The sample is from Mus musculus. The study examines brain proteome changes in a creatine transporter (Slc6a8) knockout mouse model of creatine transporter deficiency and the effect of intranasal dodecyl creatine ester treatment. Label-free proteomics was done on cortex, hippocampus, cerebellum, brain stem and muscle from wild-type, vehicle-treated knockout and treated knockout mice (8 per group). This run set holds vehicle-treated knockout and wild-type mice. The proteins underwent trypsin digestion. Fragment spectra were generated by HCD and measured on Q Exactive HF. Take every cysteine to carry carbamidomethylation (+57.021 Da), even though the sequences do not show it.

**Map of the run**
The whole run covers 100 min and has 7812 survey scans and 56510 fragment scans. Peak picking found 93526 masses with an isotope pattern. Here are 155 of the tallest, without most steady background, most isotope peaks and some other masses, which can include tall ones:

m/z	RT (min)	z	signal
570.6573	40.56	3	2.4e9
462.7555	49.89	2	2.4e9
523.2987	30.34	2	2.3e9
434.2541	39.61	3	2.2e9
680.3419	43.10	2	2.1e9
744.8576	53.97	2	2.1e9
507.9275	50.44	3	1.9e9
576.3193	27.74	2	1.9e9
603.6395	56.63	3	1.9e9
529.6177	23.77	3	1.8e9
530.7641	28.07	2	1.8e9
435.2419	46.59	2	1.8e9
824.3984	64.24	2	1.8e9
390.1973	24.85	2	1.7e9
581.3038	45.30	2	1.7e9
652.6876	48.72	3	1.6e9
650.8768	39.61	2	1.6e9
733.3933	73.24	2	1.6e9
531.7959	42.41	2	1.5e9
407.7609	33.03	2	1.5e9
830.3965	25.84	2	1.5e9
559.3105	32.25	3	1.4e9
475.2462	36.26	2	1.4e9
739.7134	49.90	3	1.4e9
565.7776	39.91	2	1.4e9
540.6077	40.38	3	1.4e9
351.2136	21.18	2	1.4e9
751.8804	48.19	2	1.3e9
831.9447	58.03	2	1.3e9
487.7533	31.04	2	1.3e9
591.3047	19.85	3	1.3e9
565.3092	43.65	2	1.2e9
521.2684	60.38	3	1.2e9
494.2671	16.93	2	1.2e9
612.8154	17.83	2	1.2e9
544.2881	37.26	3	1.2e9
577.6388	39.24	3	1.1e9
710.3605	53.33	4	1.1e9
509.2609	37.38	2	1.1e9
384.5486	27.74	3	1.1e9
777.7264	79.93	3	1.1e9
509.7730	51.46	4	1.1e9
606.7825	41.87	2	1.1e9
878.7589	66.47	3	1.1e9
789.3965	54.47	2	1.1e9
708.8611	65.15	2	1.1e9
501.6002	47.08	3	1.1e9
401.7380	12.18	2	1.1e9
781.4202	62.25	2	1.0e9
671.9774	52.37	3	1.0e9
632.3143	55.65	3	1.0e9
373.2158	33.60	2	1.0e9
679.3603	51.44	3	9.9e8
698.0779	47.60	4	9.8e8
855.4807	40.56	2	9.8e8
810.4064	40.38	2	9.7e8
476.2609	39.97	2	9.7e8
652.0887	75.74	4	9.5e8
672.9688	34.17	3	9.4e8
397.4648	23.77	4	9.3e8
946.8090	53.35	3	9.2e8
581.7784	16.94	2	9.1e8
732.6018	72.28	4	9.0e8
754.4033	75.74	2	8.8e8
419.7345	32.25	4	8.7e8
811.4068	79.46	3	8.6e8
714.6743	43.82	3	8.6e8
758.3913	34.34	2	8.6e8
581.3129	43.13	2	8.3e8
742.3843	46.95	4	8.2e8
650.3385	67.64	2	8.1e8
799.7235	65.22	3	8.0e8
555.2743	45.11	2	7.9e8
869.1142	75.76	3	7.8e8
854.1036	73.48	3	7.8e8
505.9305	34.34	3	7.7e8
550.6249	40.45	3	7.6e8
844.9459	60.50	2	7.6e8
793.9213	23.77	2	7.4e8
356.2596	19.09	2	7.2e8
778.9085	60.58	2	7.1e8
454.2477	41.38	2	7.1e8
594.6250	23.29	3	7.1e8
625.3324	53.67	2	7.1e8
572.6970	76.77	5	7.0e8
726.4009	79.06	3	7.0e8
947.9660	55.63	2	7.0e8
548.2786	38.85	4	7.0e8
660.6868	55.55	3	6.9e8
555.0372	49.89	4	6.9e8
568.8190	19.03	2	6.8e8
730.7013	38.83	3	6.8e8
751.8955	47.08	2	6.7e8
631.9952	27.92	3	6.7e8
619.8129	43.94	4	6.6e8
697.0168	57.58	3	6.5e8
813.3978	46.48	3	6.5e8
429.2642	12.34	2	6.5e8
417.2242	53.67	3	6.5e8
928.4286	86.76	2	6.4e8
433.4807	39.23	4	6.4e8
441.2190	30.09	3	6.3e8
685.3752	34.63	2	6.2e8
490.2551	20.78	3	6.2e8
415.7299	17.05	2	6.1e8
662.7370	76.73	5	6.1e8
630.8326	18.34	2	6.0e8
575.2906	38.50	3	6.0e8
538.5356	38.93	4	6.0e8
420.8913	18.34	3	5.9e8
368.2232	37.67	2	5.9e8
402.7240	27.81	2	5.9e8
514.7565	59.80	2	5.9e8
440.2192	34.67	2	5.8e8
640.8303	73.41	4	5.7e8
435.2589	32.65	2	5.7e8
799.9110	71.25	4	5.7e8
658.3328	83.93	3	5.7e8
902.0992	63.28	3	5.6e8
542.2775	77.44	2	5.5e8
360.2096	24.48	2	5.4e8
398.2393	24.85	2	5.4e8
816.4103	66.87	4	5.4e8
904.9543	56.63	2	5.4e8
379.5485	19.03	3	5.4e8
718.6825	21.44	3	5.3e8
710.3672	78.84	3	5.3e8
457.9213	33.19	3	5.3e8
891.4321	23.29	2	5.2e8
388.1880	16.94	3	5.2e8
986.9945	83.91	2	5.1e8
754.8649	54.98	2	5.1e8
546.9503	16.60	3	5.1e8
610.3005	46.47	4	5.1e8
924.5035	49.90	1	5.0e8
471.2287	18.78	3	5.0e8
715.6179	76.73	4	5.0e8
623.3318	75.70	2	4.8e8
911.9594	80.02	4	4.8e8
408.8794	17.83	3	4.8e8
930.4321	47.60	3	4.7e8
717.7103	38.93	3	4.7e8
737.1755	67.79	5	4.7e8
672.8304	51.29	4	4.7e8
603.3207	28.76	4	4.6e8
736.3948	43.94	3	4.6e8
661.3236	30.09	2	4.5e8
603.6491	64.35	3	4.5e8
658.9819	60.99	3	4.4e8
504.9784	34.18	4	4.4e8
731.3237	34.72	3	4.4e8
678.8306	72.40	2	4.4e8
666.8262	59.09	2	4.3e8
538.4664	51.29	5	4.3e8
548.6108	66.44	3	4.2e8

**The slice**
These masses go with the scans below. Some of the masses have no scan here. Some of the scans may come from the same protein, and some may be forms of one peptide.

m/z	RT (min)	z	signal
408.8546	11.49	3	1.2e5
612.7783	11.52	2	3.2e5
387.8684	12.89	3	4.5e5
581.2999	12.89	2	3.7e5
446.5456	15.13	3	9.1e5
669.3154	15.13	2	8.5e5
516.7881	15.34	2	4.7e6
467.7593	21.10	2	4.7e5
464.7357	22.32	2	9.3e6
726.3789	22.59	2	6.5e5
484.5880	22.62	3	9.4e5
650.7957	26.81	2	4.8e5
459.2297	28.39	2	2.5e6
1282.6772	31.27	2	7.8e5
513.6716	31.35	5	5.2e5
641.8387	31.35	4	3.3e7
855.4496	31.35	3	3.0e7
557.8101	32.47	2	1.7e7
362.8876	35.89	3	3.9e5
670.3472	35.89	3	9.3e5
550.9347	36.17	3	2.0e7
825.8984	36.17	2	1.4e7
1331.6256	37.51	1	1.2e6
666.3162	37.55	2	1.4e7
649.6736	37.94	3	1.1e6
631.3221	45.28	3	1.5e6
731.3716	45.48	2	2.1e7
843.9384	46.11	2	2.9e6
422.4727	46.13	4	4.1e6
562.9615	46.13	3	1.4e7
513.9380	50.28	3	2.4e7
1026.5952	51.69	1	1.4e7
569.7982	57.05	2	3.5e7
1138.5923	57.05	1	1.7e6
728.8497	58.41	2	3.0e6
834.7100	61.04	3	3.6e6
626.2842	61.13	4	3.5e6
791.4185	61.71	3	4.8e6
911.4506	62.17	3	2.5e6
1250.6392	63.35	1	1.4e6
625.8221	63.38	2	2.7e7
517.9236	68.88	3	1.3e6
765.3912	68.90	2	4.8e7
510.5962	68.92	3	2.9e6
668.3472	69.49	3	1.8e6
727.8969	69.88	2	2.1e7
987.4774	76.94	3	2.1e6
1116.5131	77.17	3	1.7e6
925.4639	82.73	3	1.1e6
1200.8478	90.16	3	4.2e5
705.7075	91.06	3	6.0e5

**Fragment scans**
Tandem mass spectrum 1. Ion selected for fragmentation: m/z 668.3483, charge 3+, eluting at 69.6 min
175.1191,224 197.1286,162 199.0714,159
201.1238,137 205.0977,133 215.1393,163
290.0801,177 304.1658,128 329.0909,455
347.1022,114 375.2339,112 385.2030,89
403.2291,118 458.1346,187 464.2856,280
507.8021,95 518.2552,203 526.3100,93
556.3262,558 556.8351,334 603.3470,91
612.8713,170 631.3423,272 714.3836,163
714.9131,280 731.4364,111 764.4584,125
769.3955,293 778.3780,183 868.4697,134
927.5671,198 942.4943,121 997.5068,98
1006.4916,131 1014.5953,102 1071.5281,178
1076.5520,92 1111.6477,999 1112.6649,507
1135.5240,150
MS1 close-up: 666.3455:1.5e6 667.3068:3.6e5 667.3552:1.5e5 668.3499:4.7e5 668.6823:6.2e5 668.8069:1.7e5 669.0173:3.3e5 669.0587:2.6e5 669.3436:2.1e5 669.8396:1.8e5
Putative IDs: {"EGCEVGFIPSPVKLDSLR": "99%"}
Labelled peaks: 175.1191 y1; 375.2339 y3; 603.3470 y5; 731.4364 y6; 927.5671 y8; 464.2856 y8++; 1014.5953 y9; 507.8021 y9++; 1111.6477 y10; 556.3262 y10++; 612.8713 y11++; 714.9131 y13++; 764.4584 y14++; 347.1022 b3; 329.0909 b3-H2O; 458.1346 b4-H2O; 197.1286 int(PV); 201.1238 int(SL); 205.0977 int(GF); 290.0801 int(CE); 304.1658 int(VGF)

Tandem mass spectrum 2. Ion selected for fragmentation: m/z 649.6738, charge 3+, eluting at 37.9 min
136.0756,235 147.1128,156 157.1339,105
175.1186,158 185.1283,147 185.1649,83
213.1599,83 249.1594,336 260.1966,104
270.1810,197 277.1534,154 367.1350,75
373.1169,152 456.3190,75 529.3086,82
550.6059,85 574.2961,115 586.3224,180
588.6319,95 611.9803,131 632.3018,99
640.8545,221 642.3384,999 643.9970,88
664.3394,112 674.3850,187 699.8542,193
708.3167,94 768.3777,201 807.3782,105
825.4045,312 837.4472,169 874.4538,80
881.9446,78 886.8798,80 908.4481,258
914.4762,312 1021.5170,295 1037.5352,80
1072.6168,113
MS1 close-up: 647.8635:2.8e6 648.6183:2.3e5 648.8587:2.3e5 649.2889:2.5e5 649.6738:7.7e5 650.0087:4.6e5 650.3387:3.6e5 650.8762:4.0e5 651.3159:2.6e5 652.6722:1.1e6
Putative IDs: {"LAINHDPLERVDEAQAR": "90%"}
Labelled peaks: 175.1186 y1; 574.2961 y5; 642.3384 y11++; 699.8542 y12++; 768.3777 y13++; 825.4045 y14++; 550.6059 y14+++; 881.9446 y15++; 611.9803 y16+++; 185.1283 b2; 664.3394 b6; 908.4481 y16-H2O++; 157.1339 a2; 643.9970 prec-NH3+++; 367.1350 int(NHD)

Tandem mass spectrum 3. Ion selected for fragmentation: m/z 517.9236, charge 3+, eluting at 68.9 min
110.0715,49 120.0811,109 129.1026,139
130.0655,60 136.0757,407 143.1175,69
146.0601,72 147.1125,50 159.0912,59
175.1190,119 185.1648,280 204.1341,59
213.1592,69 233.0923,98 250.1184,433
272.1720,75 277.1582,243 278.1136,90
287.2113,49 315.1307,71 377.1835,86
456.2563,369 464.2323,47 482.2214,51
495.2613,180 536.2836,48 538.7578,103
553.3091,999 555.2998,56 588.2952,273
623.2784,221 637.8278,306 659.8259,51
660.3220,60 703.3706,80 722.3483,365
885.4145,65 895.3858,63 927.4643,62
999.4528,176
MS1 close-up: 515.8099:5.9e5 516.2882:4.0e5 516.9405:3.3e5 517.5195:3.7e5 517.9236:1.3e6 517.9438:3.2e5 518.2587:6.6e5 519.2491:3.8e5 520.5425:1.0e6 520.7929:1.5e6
Putative IDs: {"NYVVLSWDPPSPR and a sodium ion in place of a proton (+21.982 Da), position not fixed by the fragments": "90%"}
Labelled peaks: 175.1190 y1; 272.1720 y2; 456.2563 y4; 553.3091 y5; 277.1582 y5++; 482.2214 y8++; 538.7578 y9++; 588.2952 y10++; 637.8278 y11++; 278.1136 b2; 377.1835 b3; 999.4528 b8; 536.2836 y5-NH3; 250.1184 a2; 185.1648 int(VL-CO); 213.1592 int(VL); 136.0757 immonium Y; 159.0912 immonium W

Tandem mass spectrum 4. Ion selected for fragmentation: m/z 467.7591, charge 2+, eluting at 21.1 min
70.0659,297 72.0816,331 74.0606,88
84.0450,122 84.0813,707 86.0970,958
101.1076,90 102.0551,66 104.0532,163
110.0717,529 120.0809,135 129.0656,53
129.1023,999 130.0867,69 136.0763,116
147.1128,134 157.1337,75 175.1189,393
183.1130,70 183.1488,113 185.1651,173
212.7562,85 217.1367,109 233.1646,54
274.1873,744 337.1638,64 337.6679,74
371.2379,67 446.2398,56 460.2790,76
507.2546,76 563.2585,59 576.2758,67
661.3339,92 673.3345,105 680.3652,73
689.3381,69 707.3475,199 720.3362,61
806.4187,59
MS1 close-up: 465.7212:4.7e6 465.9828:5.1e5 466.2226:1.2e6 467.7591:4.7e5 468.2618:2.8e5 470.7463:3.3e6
Putative IDs: {"KVNFGDVR": "99%"}
Labelled peaks: 175.1189 y1; 274.1873 y2; 446.2398 y4; 707.3475 y6; 806.4187 y7; 661.3339 b6; 576.2758 y5-NH3; 689.3381 y6-H2O; 101.1076 a1; 72.0816 immonium V; 84.0813 immonium K-NH3; 120.0809 immonium F

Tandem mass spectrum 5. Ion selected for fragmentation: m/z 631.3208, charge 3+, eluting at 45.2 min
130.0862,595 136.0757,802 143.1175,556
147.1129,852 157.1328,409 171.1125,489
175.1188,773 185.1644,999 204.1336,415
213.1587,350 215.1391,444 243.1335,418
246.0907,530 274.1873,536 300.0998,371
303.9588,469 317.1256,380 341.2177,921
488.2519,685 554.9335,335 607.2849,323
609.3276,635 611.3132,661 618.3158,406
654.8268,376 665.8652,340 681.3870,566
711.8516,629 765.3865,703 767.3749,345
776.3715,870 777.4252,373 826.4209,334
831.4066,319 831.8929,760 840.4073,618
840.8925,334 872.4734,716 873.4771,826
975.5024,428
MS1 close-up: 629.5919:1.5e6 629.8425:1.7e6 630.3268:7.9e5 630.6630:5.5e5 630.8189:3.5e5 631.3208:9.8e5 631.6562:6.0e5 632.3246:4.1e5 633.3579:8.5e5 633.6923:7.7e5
Putative IDs: {"VLQENSPTFSDLTERR": "90%"}
Labelled peaks: 175.1188 y1; 611.3132 y10++; 654.8268 y11++; 711.8516 y12++; 776.3715 y13++; 840.4073 y14++; 213.1587 b2; 341.2177 b3; 831.8929 y14-NH3++; 185.1644 a2

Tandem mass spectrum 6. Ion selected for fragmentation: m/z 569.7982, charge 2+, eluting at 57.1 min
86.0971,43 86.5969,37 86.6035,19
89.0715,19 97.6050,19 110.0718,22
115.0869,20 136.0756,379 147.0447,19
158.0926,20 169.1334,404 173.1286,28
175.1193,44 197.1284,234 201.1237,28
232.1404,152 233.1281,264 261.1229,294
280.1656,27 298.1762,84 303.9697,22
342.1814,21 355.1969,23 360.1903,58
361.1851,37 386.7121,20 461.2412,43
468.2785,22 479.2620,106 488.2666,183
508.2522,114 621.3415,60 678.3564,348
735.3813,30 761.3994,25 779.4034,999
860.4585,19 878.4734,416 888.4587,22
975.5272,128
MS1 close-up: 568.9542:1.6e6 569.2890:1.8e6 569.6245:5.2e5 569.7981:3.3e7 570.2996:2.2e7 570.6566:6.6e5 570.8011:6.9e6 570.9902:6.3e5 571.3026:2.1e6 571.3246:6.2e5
Putative IDs: {"YPVTGLFEGR": "99%"}
Labelled peaks: 175.1193 y1; 232.1404 y2; 361.1851 y3; 508.2522 y4; 621.3415 y5; 678.3564 y6; 779.4034 y7; 878.4734 y8; 975.5272 y9; 488.2666 y9++; 261.1229 b2; 360.1903 b3; 461.2412 b4; 158.0926 y1-NH3; 761.3994 y7-H2O; 860.4585 y8-H2O; 479.2620 y9-H2O++; 342.1814 b3-H2O; 233.1281 a2; 169.1334 int(PV-CO); 173.1286 int(VT-CO); 197.1284 int(PV); 201.1237 int(VT); 280.1656 int(PVT-H2O); 298.1762 int(PVT); 355.1969 int(PVTG); 468.2785 int(PVTGL); 86.0971 immonium L/I; 136.0756 immonium Y

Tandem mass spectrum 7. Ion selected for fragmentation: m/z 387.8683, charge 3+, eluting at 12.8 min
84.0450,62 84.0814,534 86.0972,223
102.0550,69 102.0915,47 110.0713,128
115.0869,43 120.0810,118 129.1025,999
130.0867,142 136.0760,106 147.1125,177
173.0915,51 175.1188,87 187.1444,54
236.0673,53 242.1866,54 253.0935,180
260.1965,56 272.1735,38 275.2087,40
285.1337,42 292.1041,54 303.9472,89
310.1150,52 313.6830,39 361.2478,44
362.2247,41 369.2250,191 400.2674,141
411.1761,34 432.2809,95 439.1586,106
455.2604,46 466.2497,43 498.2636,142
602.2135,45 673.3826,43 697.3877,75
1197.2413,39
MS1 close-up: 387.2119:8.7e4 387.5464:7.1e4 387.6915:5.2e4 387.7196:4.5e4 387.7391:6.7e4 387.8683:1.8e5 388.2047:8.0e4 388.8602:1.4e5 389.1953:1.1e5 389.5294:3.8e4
Putative IDs: {"DHGEYKATLK": "99%"}
Labelled peaks: 147.1125 y1; 260.1965 y2; 361.2478 y3; 432.2809 y4; 362.2247 y6++; 455.2604 y8++; 253.0935 b2; 310.1150 b3; 439.1586 b4; 602.2135 b5; 129.1025 y1-H2O; 130.0867 y1-NH3; 242.1866 y2-H2O; 272.1735 y5-NH3++; 292.1041 b3-H2O; 84.0450 immonium E-H2O; 84.0814 immonium K-NH3; 86.0972 immonium L/I; 102.0550 immonium E; 110.0713 immonium H; 136.0760 immonium Y

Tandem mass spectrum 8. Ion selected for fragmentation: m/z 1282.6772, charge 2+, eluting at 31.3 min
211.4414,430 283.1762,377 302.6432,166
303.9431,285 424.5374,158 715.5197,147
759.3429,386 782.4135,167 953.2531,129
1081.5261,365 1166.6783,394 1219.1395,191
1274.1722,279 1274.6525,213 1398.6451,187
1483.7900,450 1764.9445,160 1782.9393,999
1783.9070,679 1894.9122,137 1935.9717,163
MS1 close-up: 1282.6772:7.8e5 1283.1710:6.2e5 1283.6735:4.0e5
Putative IDs: {"AVNASGPGKPSDTSEPVLVEARPGTK": "60%"}
Labelled peaks: 1166.6783 y11; 1483.7900 y14; 1782.9393 y17; 782.4135 b9; 1081.5261 b12; 1398.6451 b15; 1935.9717 b20; 1764.9445 y17-H2O; 1274.1722 prec-NH3++; 283.1762 int(PGK)

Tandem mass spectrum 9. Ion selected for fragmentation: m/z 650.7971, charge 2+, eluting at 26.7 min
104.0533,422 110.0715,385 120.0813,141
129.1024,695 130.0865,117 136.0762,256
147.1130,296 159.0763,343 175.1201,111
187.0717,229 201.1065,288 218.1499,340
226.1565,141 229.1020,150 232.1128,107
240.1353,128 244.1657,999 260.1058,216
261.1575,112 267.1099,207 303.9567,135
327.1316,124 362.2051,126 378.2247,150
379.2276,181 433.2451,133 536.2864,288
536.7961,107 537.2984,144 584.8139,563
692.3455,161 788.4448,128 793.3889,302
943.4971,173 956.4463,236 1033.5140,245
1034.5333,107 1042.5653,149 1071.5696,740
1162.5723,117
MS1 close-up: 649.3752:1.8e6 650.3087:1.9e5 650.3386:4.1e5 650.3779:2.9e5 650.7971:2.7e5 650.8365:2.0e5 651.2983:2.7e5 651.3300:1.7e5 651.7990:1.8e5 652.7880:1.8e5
Putative IDs: {"DAGTYTCVATNK": "99%"}
Labelled peaks: 147.1130 y1; 261.1575 y2; 362.2051 y3; 433.2451 y4; 692.3455 y6; 793.3889 y7; 956.4463 y8; 187.0717 b2; 129.1024 y1-H2O; 130.0865 y1-NH3; 327.1316 b4-H2O; 159.0763 a2; 136.0762 immonium Y

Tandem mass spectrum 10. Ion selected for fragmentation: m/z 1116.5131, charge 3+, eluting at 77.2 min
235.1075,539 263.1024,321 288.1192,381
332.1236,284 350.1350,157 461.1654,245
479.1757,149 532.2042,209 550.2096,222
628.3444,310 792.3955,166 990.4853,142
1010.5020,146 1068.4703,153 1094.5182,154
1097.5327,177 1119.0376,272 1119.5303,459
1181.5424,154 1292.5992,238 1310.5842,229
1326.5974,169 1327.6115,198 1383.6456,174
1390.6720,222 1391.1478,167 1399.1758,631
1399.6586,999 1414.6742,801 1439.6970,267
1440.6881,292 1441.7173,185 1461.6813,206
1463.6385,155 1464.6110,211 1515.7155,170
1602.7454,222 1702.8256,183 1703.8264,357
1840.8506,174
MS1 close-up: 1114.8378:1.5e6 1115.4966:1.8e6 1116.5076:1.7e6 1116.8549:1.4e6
Putative IDs: {"DFSEAPSFTQPLADHTSTPGYSTQLFCSVR selected as M+1": "60%", "DFSEAPSFTQ(deam)PLADHTSTPGYSTQLFCSVR": "20%"}
The extra dalton could be deamidation or an isotope peak.
Labelled peaks for the leading candidate: 1010.5020 y8; 1097.5327 y9; 1414.6742 y12; 1515.7155 y13; 1602.7454 y14; 1703.8264 y15; 1840.8506 y16; 1119.0376 y20++; 1399.1758 y25++; 263.1024 b2; 350.1350 b3; 479.1757 b4; 550.2096 b5; 1390.6720 y25-NH3++; 332.1236 b3-H2O; 461.1654 b4-H2O; 532.2042 b5-H2O; 235.1075 a2; 288.1192 int(SEA); 1119.5303 y20++ M+1

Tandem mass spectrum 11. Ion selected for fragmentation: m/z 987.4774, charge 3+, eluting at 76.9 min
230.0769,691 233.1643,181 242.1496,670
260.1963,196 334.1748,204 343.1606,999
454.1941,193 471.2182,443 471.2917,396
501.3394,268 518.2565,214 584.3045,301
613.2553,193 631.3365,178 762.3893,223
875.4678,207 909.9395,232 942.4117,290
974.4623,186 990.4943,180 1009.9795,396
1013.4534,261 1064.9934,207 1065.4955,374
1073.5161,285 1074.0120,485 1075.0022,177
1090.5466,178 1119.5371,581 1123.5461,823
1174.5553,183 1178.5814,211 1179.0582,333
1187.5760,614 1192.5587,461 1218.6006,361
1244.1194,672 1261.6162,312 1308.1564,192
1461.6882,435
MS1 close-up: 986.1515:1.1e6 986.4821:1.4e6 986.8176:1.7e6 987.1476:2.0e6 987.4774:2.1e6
Putative IDs: {"DIGQPTTTEAEVTTVQKMPS(fo)DKGDVER": "10%", "YGHASALLSPGVIFSAGGFGEQEGRHCR": "10%", "DIGQPTTTEAEVT(fo)TVQKMPSDKGDVER": "10%", "DIGQPTTTEAEVTT(fo)VQKMPSDKGDVER": "10%"}
Labelled peaks for the leading candidate: 518.2565 y4; 1074.0120 y19++; 1013.4534 y9-NH3; 1064.9934 y19-H2O++; 1065.4955 y19-NH3++

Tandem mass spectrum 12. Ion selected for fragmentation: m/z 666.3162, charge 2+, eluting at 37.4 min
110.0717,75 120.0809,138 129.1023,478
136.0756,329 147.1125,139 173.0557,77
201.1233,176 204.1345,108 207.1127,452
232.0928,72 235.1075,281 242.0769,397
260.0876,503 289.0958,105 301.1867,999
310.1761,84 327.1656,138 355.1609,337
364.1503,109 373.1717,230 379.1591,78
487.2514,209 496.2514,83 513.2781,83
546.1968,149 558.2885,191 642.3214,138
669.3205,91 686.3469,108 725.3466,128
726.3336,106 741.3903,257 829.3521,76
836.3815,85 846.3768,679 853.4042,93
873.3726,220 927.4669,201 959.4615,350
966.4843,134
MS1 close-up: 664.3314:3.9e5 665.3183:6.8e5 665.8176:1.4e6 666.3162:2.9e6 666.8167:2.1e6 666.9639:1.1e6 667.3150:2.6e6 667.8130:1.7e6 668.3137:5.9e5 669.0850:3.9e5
Putative IDs: {"DGSLICQAGEPGK": "99%"}
Labelled peaks: 147.1125 y1; 204.1345 y2; 301.1867 y3; 487.2514 y5; 558.2885 y6; 686.3469 y7; 846.3768 y8; 959.4615 y9; 173.0557 b2; 260.0876 b3; 373.1717 b4; 129.1023 y1-H2O; 669.3205 y7-NH3; 829.3521 y8-NH3; 242.0769 b3-H2O; 355.1609 b4-H2O; 232.0928 a3; 201.1233 int(SL); 289.0958 int(CQ)

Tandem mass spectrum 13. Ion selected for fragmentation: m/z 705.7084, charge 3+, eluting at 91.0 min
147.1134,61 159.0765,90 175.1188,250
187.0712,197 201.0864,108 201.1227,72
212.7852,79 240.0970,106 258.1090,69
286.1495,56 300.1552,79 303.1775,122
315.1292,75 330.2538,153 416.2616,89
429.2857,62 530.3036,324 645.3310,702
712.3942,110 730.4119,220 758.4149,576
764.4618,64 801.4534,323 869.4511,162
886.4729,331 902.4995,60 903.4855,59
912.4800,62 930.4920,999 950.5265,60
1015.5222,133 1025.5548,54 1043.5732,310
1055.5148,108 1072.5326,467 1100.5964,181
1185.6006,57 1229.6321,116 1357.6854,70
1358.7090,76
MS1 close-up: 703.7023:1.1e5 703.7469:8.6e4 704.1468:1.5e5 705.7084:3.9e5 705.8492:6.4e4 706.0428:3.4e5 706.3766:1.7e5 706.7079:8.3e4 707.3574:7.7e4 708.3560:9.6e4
Putative IDs: unassigned

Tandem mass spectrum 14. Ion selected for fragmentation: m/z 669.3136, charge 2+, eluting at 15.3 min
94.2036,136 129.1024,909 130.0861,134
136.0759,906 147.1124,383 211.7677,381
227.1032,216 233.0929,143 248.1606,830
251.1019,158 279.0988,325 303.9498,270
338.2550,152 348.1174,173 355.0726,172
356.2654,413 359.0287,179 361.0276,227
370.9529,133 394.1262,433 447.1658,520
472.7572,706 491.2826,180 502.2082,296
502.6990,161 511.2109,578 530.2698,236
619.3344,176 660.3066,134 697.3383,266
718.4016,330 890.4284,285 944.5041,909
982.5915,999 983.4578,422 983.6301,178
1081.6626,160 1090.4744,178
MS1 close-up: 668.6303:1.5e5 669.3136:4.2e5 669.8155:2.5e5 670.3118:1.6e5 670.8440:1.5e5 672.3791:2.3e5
Putative IDs: {"YDDPEVQKDTK": "99%"}
Labelled peaks: 147.1124 y1; 248.1606 y2; 491.2826 y4; 619.3344 y5; 718.4016 y6; 944.5041 y8; 472.7572 y8++; 530.2698 y9++; 279.0988 b2; 394.1262 b3; 1090.4744 b9; 129.1024 y1-H2O; 130.0861 y1-NH3; 251.1019 a2; 660.3066 prec-H2O++; 227.1032 int(PE); 136.0759 immonium Y

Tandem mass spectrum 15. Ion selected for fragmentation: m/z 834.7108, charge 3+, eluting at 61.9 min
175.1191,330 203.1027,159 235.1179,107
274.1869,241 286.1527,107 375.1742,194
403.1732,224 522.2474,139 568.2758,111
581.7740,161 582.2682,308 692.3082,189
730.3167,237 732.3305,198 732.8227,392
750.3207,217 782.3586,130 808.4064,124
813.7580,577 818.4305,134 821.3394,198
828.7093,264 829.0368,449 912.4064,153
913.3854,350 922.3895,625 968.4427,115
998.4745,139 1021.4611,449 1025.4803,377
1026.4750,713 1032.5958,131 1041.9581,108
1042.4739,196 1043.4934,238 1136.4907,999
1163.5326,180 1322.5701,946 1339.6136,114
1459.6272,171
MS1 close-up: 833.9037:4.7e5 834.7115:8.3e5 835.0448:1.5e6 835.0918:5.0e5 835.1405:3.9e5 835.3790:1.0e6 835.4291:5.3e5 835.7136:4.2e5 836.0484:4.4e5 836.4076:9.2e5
Putative IDs: {"QGPHFAEYLHWDVTEECEVR": "99%"}
Labelled peaks: 175.1191 y1; 274.1869 y2; 692.3082 y5; 821.3394 y6; 922.3895 y7; 1021.4611 y8; 1136.4907 y9; 1322.5701 y10; 1459.6272 y11; 730.3167 y11++; 968.4427 y15++; 1041.9581 y16++; 1043.4934 b9; 522.2474 b9++; 403.1732 b4-NH3; 750.3207 b7-NH3; 375.1742 b7-H2O++; 912.4064 b8-H2O; 913.3854 b8-NH3; 1025.4803 b9-H2O; 1026.4750 b9-NH3; 1163.5326 b10-NH3; 581.7740 b10-H2O++; 582.2682 b10-NH3++; 732.3305 b12-H2O++; 732.8227 b12-NH3++; 782.3586 b13-NH3++; 828.7093 prec-H2O+++; 829.0368 prec-NH3+++; 235.1179 int(PH)

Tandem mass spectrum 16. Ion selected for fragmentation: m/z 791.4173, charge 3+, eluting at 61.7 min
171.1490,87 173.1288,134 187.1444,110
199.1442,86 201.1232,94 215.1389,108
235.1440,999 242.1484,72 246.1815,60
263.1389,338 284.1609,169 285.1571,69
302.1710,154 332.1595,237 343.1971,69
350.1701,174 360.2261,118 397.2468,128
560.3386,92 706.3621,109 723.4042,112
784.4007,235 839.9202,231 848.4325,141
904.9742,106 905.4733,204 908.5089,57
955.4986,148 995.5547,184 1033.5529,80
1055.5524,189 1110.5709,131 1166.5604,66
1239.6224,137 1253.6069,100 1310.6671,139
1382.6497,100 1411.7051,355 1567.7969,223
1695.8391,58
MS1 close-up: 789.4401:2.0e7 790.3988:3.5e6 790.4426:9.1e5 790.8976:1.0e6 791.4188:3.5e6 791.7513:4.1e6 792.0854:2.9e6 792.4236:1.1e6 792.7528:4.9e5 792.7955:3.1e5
Putative IDs: {"YVSLTIQGVTAEDSGKYSINVK": "99%"}
Labelled peaks: 246.1815 y2; 360.2261 y3; 560.3386 y5; 723.4042 y6; 908.5089 y8; 995.5547 y9; 1110.5709 y10; 1239.6224 y11; 1310.6671 y12; 1411.7051 y13; 706.3621 y13++; 1567.7969 y15; 784.4007 y15++; 1695.8391 y16; 848.4325 y16++; 904.9742 y17++; 955.4986 y18++; 1055.5524 y20++; 263.1389 b2; 350.1701 b3; 343.1971 y3-NH3; 839.9202 y16-NH3++; 332.1595 b3-H2O; 235.1440 a2; 173.1288 int(SL-CO); 187.1444 int(LT-CO); 201.1232 int(SL); 215.1389 int(LT); 242.1484 int(IQ); 284.1609 int(SLT-H2O); 285.1571 int(QGV); 302.1710 int(SLT); 905.4733 y17++ M+1

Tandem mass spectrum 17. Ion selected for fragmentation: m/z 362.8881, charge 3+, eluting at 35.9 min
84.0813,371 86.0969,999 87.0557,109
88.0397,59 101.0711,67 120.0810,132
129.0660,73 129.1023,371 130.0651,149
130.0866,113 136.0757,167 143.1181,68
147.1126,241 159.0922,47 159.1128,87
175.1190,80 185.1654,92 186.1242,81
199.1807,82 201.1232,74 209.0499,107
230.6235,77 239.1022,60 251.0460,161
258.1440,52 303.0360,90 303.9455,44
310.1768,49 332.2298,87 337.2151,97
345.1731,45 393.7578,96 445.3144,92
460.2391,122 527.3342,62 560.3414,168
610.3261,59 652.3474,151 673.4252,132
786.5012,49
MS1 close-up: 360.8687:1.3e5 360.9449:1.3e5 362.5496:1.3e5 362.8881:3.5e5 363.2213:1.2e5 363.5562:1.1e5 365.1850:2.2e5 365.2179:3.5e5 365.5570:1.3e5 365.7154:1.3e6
Putative IDs: {"NSVILDLGKK": "99%"}
Labelled peaks: 147.1126 y1; 332.2298 y3; 445.3144 y4; 560.3414 y5; 673.4252 y6; 337.2151 y6++; 786.5012 y7; 393.7578 y7++; 129.1023 y1-H2O; 130.0866 y1-NH3; 87.0557 a1; 186.1242 int(GK); 84.0813 immonium K-NH3; 86.0969 immonium L/I; 88.0397 immonium D

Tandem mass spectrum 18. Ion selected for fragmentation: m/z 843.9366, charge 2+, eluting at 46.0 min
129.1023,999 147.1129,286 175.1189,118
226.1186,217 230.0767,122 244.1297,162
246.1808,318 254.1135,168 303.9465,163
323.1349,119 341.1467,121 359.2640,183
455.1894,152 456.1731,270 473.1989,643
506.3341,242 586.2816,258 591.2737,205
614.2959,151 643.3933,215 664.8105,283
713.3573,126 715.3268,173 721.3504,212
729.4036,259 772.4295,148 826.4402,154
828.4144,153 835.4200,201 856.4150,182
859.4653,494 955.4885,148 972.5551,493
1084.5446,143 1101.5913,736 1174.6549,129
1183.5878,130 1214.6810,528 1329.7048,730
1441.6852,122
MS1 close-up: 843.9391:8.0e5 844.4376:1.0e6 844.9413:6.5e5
Putative IDs: {"NDKDIELSEHFLVK": "99%"}
Labelled peaks: 147.1129 y1; 246.1808 y2; 359.2640 y3; 506.3341 y4; 643.3933 y5; 772.4295 y6; 859.4653 y7; 972.5551 y8; 1101.5913 y9; 1214.6810 y10; 1329.7048 y11; 729.4036 y12++; 230.0767 b2; 473.1989 b4; 586.2816 b5; 715.3268 b6; 828.4144 b7; 591.2737 b10++; 664.8105 b11++; 1441.6852 b12; 721.3504 b12++; 129.1023 y1-H2O; 341.1467 b3-NH3; 455.1894 b4-H2O; 456.1731 b4-NH3; 835.4200 prec-NH3++; 244.1297 int(DK)

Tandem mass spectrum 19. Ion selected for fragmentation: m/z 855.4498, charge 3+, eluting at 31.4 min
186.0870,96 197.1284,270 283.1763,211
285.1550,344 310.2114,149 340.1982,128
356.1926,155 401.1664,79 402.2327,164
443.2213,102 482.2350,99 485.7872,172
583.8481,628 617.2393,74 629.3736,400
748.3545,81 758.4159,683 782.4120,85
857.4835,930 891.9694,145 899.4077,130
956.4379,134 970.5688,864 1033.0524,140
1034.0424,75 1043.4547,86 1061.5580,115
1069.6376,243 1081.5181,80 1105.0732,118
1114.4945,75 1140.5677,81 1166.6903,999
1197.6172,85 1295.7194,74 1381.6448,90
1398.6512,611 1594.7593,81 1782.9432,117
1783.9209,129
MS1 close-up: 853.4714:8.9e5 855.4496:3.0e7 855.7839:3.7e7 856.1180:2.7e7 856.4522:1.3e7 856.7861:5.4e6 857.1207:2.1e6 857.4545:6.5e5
Putative IDs: {"AVNASGPGKPSDTSEPVLVEARPGTK": "99%"}
Labelled peaks: 402.2327 y4; 629.3736 y6; 758.4159 y7; 857.4835 y8; 970.5688 y9; 485.7872 y9++; 1069.6376 y10; 1166.6903 y11; 583.8481 y11++; 1295.7194 y12; 1782.9432 y17; 891.9694 y17++; 1033.0524 y20++; 1061.5580 y21++; 1105.0732 y22++; 1197.6172 y24++; 285.1550 b3; 356.1926 b4; 443.2213 b5; 782.4120 b9; 1081.5181 b12; 1398.6512 b15; 748.3545 b16++; 1594.7593 b17; 482.2350 b6-H2O; 186.0870 int(NA); 197.1284 int(PV); 283.1763 int(PGK); 310.2114 int(PVL); 340.1982 int(GPGK); 401.1664 int(PSDT); 617.2393 int(PSDTSE)

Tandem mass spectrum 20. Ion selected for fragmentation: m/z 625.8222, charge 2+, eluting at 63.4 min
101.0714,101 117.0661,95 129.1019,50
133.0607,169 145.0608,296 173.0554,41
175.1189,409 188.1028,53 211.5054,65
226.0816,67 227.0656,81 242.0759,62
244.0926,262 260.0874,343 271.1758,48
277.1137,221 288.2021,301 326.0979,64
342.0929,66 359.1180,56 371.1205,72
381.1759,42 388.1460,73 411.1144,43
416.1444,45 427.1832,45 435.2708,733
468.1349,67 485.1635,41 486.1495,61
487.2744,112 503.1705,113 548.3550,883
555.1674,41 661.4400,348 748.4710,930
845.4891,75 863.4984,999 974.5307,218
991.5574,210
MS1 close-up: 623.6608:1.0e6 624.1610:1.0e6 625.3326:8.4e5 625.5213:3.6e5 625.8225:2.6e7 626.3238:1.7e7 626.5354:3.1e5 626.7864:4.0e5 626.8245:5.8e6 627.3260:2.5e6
Putative IDs: {"SGDQDSILFIR": "99%"}
Labelled peaks: 175.1189 y1; 288.2021 y2; 435.2708 y3; 548.3550 y4; 661.4400 y5; 748.4710 y6; 863.4984 y7; 991.5574 y8; 145.0608 b2; 260.0874 b3; 388.1460 b4; 503.1705 b5; 271.1758 y2-NH3; 845.4891 y7-H2O; 974.5307 y8-NH3; 487.2744 y8-H2O++; 242.0759 b3-H2O; 371.1205 b4-NH3; 485.1635 b5-H2O; 486.1495 b5-NH3; 117.0661 a2; 173.0554 int(GD); 244.0926 int(DQ); 359.1180 int(DQD); 101.0714 immonium Q

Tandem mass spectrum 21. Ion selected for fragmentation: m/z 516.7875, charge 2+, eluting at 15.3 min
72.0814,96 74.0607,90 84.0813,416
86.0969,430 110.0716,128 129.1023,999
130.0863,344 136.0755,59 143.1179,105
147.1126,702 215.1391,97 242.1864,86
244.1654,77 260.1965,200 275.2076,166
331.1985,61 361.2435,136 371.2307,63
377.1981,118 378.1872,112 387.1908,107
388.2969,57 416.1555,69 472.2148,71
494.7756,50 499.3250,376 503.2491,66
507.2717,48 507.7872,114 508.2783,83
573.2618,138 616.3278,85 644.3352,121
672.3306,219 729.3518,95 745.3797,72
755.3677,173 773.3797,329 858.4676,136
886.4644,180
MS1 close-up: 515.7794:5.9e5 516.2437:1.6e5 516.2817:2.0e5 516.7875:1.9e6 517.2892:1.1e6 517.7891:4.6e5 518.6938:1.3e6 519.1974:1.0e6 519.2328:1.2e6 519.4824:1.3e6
Putative IDs: {"REGETVTLK": "99%"}
Labelled peaks: 147.1126 y1; 260.1965 y2; 361.2435 y3; 472.2148 b4; 573.2618 b5; 672.3306 b6; 773.3797 b7; 387.1908 b7++; 886.4644 b8; 129.1023 y1-H2O; 130.0863 y1-NH3; 242.1864 y2-H2O; 755.3677 b7-H2O; 378.1872 b7-H2O++; 644.3352 a6; 745.3797 a7; 858.4676 a8; 507.7872 prec-H2O++; 508.2783 prec-NH3++; 215.1391 int(TL); 72.0814 immonium V; 74.0607 immonium T; 84.0813 immonium K-NH3; 86.0969 immonium L/I
Likely interfering peptide: YDHLGDSPK (2+), giving 244.1654 y2; 331.1985 y3; 416.1555 b3; 503.2491 y5; 616.3278 y6

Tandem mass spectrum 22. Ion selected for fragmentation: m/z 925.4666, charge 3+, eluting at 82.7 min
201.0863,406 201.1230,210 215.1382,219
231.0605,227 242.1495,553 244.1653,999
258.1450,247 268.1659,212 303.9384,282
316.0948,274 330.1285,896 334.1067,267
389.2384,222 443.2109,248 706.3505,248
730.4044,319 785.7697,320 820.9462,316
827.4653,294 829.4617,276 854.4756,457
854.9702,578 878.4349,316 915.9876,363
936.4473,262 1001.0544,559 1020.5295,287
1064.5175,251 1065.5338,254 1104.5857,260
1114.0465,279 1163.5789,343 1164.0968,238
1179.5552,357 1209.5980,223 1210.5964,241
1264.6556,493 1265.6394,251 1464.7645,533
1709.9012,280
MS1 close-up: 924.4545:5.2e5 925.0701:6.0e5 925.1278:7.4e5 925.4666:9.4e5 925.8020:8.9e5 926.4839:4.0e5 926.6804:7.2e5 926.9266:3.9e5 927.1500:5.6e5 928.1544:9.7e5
Putative IDs: {"DDVLYETETPPDLEKGVCELLIPK selected as M+1": "60%"}
Labelled peaks: 244.1653 y2; 854.4756 y15++; 231.0605 b2; 330.1285 b3; 443.2109 b4; 854.9702 y15++ M+1

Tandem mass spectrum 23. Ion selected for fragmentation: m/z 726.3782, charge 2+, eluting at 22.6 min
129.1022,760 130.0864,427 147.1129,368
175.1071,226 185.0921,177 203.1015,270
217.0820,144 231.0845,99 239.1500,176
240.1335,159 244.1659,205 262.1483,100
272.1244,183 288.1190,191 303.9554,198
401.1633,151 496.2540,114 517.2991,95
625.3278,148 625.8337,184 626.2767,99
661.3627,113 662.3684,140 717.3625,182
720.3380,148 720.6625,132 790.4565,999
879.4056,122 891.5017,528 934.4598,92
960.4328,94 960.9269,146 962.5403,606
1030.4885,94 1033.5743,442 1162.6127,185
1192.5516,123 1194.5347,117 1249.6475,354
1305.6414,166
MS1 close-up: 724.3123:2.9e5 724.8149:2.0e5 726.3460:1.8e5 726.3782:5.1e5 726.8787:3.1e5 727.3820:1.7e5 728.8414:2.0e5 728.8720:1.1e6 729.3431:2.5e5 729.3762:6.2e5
Putative IDs: {"TTSEAATPNRYLK": "99%"}
Labelled peaks: 147.1129 y1; 790.4565 y6; 891.5017 y7; 962.5403 y8; 1033.5743 y9; 517.2991 y9++; 1162.6127 y10; 1249.6475 y11; 625.3278 y11++; 203.1015 b2; 1192.5516 b11; 1305.6414 b12; 129.1022 y1-H2O; 130.0864 y1-NH3; 185.0921 b2-H2O; 272.1244 b3-H2O; 401.1633 b4-H2O; 175.1071 a2; 717.3625 prec-H2O++; 217.0820 int(SE); 288.1190 int(SEA); 625.8337 y11++ M+1

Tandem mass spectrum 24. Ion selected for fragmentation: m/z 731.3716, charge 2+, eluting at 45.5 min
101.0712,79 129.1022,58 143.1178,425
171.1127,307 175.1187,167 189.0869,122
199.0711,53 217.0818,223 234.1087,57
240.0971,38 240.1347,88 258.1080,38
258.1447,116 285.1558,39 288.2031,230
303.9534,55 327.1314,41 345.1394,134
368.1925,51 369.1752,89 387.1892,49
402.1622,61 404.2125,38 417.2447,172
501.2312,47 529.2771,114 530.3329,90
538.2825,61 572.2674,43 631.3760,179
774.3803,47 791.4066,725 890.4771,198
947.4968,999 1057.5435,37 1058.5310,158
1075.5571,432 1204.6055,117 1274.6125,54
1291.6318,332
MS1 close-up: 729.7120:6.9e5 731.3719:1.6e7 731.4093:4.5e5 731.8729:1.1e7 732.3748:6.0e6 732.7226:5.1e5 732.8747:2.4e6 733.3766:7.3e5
Putative IDs: {"AVSEQGVCTLEIR": "99%"}
Labelled peaks: 175.1187 y1; 288.2031 y2; 417.2447 y3; 530.3329 y4; 631.3760 y5; 791.4066 y6; 890.4771 y7; 947.4968 y8; 1075.5571 y9; 538.2825 y9++; 1204.6055 y10; 1291.6318 y11; 171.1127 b2; 258.1447 b3; 387.1892 b4; 572.2674 b6; 774.3803 y6-NH3; 1057.5435 y9-H2O; 1058.5310 y9-NH3; 529.2771 y9-H2O++; 1274.6125 y11-NH3; 240.1347 b3-H2O; 369.1752 b4-H2O; 143.1178 a2; 189.0869 int(SE-CO); 199.0711 int(SE-H2O); 217.0818 int(SE); 240.0971 int(EQ-H2O); 258.1080 int(EQ); 285.1558 int(QGV); 327.1314 int(SEQ-H2O); 345.1394 int(SEQ); 402.1622 int(SEQG); 101.0712 immonium Q

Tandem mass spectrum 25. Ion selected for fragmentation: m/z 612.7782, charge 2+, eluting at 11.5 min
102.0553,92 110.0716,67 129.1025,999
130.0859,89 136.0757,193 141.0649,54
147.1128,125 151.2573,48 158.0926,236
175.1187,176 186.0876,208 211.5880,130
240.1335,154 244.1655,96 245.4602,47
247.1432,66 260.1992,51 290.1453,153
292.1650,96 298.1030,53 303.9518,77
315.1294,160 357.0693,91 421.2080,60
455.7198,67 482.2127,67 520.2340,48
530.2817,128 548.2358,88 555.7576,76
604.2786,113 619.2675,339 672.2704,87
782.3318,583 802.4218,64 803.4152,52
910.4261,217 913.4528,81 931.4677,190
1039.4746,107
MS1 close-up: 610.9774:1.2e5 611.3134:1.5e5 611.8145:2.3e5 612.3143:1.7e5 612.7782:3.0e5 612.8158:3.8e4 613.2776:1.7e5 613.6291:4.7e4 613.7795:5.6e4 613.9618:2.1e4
Putative IDs: {"NAEKYAEEDR": "99%"}
Labelled peaks: 175.1187 y1; 290.1453 y2; 548.2358 y4; 619.2675 y5; 782.3318 y6; 910.4261 y7; 455.7198 y7++; 1039.4746 y8; 520.2340 y8++; 555.7576 y9++; 186.0876 b2; 315.1294 b3; 298.1030 b3-NH3; 158.0926 a2; 292.1650 int(KY); 421.2080 int(EKY); 102.0553 immonium E; 136.0757 immonium Y

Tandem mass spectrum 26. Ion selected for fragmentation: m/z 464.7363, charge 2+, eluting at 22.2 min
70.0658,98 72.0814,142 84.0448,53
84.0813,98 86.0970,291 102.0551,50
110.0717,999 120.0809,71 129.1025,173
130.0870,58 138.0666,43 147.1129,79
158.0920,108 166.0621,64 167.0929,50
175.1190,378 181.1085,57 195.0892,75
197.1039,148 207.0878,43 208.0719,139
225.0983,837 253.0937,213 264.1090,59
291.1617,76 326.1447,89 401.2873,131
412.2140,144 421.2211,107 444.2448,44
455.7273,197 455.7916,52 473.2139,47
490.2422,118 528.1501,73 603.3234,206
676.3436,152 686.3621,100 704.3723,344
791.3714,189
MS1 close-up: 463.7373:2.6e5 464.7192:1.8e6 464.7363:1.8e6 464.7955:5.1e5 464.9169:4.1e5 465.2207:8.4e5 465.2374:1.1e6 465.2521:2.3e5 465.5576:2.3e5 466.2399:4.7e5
Putative IDs: {"SHTIWER": "99%"}
Labelled peaks: 175.1190 y1; 490.2422 y3; 603.3234 y4; 704.3723 y5; 421.2211 y6++; 225.0983 b2; 326.1447 b3; 158.0920 y1-NH3; 473.2139 y3-NH3; 686.3621 y5-H2O; 412.2140 y6-H2O++; 207.0878 b2-H2O; 197.1039 a2; 455.7273 prec-H2O++; 84.0448 immonium E-H2O; 86.0970 immonium L/I; 102.0551 immonium E; 110.0717 immonium H
Likely interfering peptide: HDCDLLR (2+), giving 253.0937 b2; 401.2873 y3; 528.1501 b4; 676.3436 y5; 791.3714 y6

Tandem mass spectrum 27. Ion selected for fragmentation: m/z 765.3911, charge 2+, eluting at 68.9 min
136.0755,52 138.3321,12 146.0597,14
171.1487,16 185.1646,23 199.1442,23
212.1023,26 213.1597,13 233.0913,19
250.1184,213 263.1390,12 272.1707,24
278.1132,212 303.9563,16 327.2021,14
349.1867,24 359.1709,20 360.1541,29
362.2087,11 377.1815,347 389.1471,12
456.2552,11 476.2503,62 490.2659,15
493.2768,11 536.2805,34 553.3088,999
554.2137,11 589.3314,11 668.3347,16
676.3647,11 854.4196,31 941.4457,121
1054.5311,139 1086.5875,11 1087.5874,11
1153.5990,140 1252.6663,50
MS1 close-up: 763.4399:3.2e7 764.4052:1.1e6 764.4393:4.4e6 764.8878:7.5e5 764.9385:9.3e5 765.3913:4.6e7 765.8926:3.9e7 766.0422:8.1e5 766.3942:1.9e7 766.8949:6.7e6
Against scan 3, this peptide measures about 21.98 Da lighter. The peaks in common include scan 3's b2, b3, y2, y4 and y5.
Putative IDs: {"NYVVLSWDPPSPR": "99%"}
Labelled peaks: 272.1707 y2; 456.2552 y4; 553.3088 y5; 668.3347 y6; 854.4196 y7; 941.4457 y8; 1054.5311 y9; 1153.5990 y10; 1252.6663 y11; 278.1132 b2; 377.1815 b3; 476.2503 b4; 589.3314 b5; 676.3647 b6; 536.2805 y5-NH3; 359.1709 b3-H2O; 360.1541 b3-NH3; 250.1184 a2; 349.1867 a3; 171.1487 int(VV-CO); 185.1646 int(VL-CO); 199.1442 int(VV); 213.1597 int(VL); 263.1390 int(YV); 362.2087 int(YVV); 389.1471 int(SWD); 136.0755 immonium Y

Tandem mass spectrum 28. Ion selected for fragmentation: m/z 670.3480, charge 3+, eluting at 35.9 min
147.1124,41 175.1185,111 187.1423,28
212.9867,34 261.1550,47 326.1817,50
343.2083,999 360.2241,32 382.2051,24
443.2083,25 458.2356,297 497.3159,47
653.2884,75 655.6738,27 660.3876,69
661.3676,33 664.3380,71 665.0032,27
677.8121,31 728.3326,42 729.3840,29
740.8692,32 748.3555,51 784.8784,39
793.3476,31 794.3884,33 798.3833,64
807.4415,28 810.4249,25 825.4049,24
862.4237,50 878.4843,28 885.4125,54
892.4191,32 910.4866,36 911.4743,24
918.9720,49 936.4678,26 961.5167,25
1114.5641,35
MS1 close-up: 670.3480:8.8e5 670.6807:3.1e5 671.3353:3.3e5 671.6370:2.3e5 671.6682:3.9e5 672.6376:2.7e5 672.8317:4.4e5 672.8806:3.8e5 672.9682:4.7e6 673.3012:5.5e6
Putative IDs: {"ATLKDDRGQDVSVLEVGGK and a sodium ion in place of a proton (+21.982 Da), position not fixed by the fragments": "40%"}
Labelled peaks: 147.1124 y1; 261.1550 y3; 360.2241 y4; 810.4249 y8; 740.8692 y14++; 798.3833 y15++; 862.4237 y16++; 918.9720 y17++; 825.4049 b15++; 664.3380 prec-H2O+++

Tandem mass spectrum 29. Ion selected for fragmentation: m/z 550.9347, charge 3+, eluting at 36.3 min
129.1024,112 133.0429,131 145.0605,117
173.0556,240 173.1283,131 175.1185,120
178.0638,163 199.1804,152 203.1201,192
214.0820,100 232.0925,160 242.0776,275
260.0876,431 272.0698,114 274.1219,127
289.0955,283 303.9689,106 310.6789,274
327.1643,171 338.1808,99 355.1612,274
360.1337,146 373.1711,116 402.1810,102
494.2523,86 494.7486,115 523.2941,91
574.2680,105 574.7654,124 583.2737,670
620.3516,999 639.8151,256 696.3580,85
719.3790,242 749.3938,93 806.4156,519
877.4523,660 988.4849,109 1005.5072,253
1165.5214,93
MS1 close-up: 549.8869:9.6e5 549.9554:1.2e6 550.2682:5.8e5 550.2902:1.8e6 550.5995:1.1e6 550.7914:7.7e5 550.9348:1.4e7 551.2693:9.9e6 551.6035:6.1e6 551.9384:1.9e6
Against scan 12, this peptide measures about 319.16 Da heavier. Recurring here: scan 12's b2, b3 and b4. Shifted by that mass: that scan's y2 to 523.2941 (y4 here), y3 to 620.3516 (y5 here), y5 to 806.4156 (y7 here), y6 to 877.4523 (y8 here), y7 to 1005.5072 (y9 here).
Putative IDs: {"DGSLICQAGEPGKYR": "99%"}
Labelled peaks: 175.1185 y1; 338.1808 y2; 523.2941 y4; 620.3516 y5; 310.6789 y5++; 749.3938 y6; 806.4156 y7; 877.4523 y8; 1005.5072 y9; 583.2737 y10++; 639.8151 y11++; 696.3580 y12++; 173.0556 b2; 260.0876 b3; 373.1711 b4; 988.4849 y9-NH3; 494.2523 y9-H2O++; 494.7486 y9-NH3++; 574.2680 y10-H2O++; 574.7654 y10-NH3++; 242.0776 b3-H2O; 355.1612 b4-H2O; 145.0605 a2; 232.0925 a3; 274.1219 int(IC); 289.0955 int(CQ); 360.1337 int(CQA); 402.1810 int(ICQ); 133.0429 immonium C(cam)

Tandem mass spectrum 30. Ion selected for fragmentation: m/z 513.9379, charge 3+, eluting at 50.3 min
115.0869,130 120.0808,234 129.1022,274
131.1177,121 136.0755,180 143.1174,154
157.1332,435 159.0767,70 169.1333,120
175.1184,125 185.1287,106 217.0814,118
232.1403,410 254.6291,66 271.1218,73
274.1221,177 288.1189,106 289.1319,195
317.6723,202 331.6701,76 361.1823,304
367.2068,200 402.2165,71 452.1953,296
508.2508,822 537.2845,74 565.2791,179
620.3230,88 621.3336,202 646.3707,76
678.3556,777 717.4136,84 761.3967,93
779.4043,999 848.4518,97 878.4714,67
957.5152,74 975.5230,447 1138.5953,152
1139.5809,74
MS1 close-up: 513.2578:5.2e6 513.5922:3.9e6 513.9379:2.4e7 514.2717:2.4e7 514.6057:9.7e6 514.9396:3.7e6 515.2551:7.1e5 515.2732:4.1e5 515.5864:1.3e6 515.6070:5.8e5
Relative to scan 6, the neutral mass is about 401.21 Da heavier. Shared peaks include that scan's y2, y3, y4, y5, y6, y7, y8 and y9. Moved by the same mass: that scan's b3 to 761.3967 (b6 here).
Putative IDs: {"ICKYPVTGLFEGR": "99%"}
Labelled peaks: 175.1184 y1; 232.1403 y2; 361.1823 y3; 508.2508 y4; 254.6291 y4++; 621.3336 y5; 678.3556 y6; 779.4043 y7; 878.4714 y8; 975.5230 y9; 1138.5953 y10; 274.1221 b2; 402.2165 b3; 565.2791 b4; 331.6701 b5++; 761.3967 b6; 957.5152 y9-H2O; 537.2845 a4; 159.0767 int(TG); 289.1319 int(CK); 452.1953 int(CKY); 120.0808 immonium F; 136.0755 immonium Y

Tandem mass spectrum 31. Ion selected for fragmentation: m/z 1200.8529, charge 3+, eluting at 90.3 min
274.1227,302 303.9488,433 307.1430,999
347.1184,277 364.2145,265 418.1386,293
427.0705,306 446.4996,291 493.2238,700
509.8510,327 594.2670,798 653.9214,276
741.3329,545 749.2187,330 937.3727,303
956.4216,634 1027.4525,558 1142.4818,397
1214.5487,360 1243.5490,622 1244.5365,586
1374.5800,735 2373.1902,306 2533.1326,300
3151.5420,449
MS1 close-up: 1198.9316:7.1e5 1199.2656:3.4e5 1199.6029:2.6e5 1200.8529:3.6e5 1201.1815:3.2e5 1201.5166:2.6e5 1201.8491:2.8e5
Putative IDs: {"EISAGVDEEGNIYLGFDCQEMTDASQFTWCK": "90%"}
Labelled peaks: 307.1430 y2; 493.2238 y3; 594.2670 y4; 741.3329 y5; 956.4216 y7; 1027.4525 y8; 1142.4818 y9; 1243.5490 y10; 1374.5800 y11; 1214.5487 b12; 347.1184 int(WC); 418.1386 int(CQE)

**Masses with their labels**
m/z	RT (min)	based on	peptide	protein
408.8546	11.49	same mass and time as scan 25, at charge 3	NAEKYAEEDR	Hspa9
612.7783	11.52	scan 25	NAEKYAEEDR	Hspa9
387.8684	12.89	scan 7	DHGEYKATLK	Myom2
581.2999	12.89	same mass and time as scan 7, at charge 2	DHGEYKATLK	Myom2
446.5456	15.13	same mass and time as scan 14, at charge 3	YDDPEVQKDTK	Hspa9
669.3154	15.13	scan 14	YDDPEVQKDTK	Hspa9
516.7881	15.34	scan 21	REGETVTLK	Myom2
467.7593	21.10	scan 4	KVNFGDVR	Mypn
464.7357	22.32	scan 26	SHTIWER	Myom2
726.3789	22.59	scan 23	TTSEAATPNRYLK	Myom2
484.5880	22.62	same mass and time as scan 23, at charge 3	TTSEAATPNRYLK	Myom2
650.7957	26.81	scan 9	DAGTYTCVATNK	Mypn
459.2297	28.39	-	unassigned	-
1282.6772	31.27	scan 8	AVNASGPGKPSDTSEPVLVEARPGTK (uncertain)	Myom2, if the peptide is right
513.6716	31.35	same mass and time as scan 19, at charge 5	AVNASGPGKPSDTSEPVLVEARPGTK	Myom2
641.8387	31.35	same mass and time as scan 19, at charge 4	AVNASGPGKPSDTSEPVLVEARPGTK	Myom2
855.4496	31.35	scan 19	AVNASGPGKPSDTSEPVLVEARPGTK	Myom2
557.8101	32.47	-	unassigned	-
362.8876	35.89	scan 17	NSVILDLGKK	Mypn
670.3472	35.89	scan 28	ATLKDDRGQDVSVLEVGGK + a sodium ion in place of a proton (+21.982 Da) (site open) (only a guess)	Myom2, if the peptide is right
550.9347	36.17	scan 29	DGSLICQAGEPGKYR	Myom2
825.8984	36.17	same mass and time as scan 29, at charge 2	DGSLICQAGEPGKYR	Myom2
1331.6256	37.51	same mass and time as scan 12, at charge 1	DGSLICQAGEPGK	Myom2
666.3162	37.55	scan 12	DGSLICQAGEPGK	Myom2
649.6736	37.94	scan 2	LAINHDPLERVDEAQAR	Mypn
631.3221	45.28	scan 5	VLQENSPTFSDLTERR	Mypn
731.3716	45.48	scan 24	AVSEQGVCTLEIR	Mybph
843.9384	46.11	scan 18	NDKDIELSEHFLVK	Myom2
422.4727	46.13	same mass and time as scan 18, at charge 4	NDKDIELSEHFLVK	Myom2
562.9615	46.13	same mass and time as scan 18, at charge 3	NDKDIELSEHFLVK	Myom2
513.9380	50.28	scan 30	ICKYPVTGLFEGR	Myom2
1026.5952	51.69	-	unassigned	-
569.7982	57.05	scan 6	YPVTGLFEGR	Myom2
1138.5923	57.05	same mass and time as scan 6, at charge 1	YPVTGLFEGR	Myom2
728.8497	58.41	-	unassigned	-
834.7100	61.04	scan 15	QGPHFAEYLHWDVTEECEVR	Myom2
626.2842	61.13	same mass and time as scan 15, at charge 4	QGPHFAEYLHWDVTEECEVR	Myom2
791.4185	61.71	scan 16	YVSLTIQGVTAEDSGKYSINVK	Myom2
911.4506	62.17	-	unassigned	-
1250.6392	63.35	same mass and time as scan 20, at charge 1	SGDQDSILFIR	Mybph
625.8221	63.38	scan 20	SGDQDSILFIR	Mybph
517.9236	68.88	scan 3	NYVVLSWDPPSPR plus a sodium ion in place of a proton (+21.982 Da), site not determined	Myom2
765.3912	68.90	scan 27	NYVVLSWDPPSPR	Myom2
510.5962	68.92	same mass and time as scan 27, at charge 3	NYVVLSWDPPSPR	Myom2
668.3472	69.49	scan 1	EGCEVGFIPSPVKLDSLR	Cacnb1
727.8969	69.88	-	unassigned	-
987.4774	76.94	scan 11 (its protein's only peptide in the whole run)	DIGQPTTTEAEVTTVQKMPS(fo)DKGDVER (only a guess)	Kiaa1210, if the peptide is right (rests on one peptide)
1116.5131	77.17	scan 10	DFSEAPSFTQPLADHTSTPGYSTQLFCSVR selected as M+1 (uncertain)	Mybph, if the peptide is right
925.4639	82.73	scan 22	DDVLYETETPPDLEKGVCELLIPK selected as M+1 (uncertain)	Myom2, if the peptide is right
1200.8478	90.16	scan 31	EISAGVDEEGNIYLGFDCQEMTDASQFTWCK	Myom2
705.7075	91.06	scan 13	unassigned	-

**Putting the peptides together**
- Scans 2, 4, 5, 9 and 17: 5 peptides of Myopalladin (Mypn, Q5DTJ9). These scans cover residues 79-95, 189-204, 877-893 and 1135-1146 of its 1315 residues.
- Scans 3, 6, 7, 12, 15, 16, 18, 19, 21, 23, 26, 27, 29, 30 and 31: 14 peptides of Myomesin 2 (Myom2, Q14BI5). These scans cover residues 162-168, 190-204, 290-298, 439-451, 525-537, 861-873, 889-945, 1128-1147, 1194-1203, 1381-1394 and 1400-1421 of its 1463 residues. Scans 8, 22 and 28 may belong here too.
- Scans 14 and 25: 2 peptides of Stress-70 protein, mitochondrial (Hspa9, P38647). These scans cover residues 128-138 and 564-573 of its 679 residues.
- Scans 20 and 24: 2 peptides of Myosin-binding protein H (Mybph, P70402). These scans cover residues 230-240 and 436-448 of its 483 residues. Scan 10 may belong here too.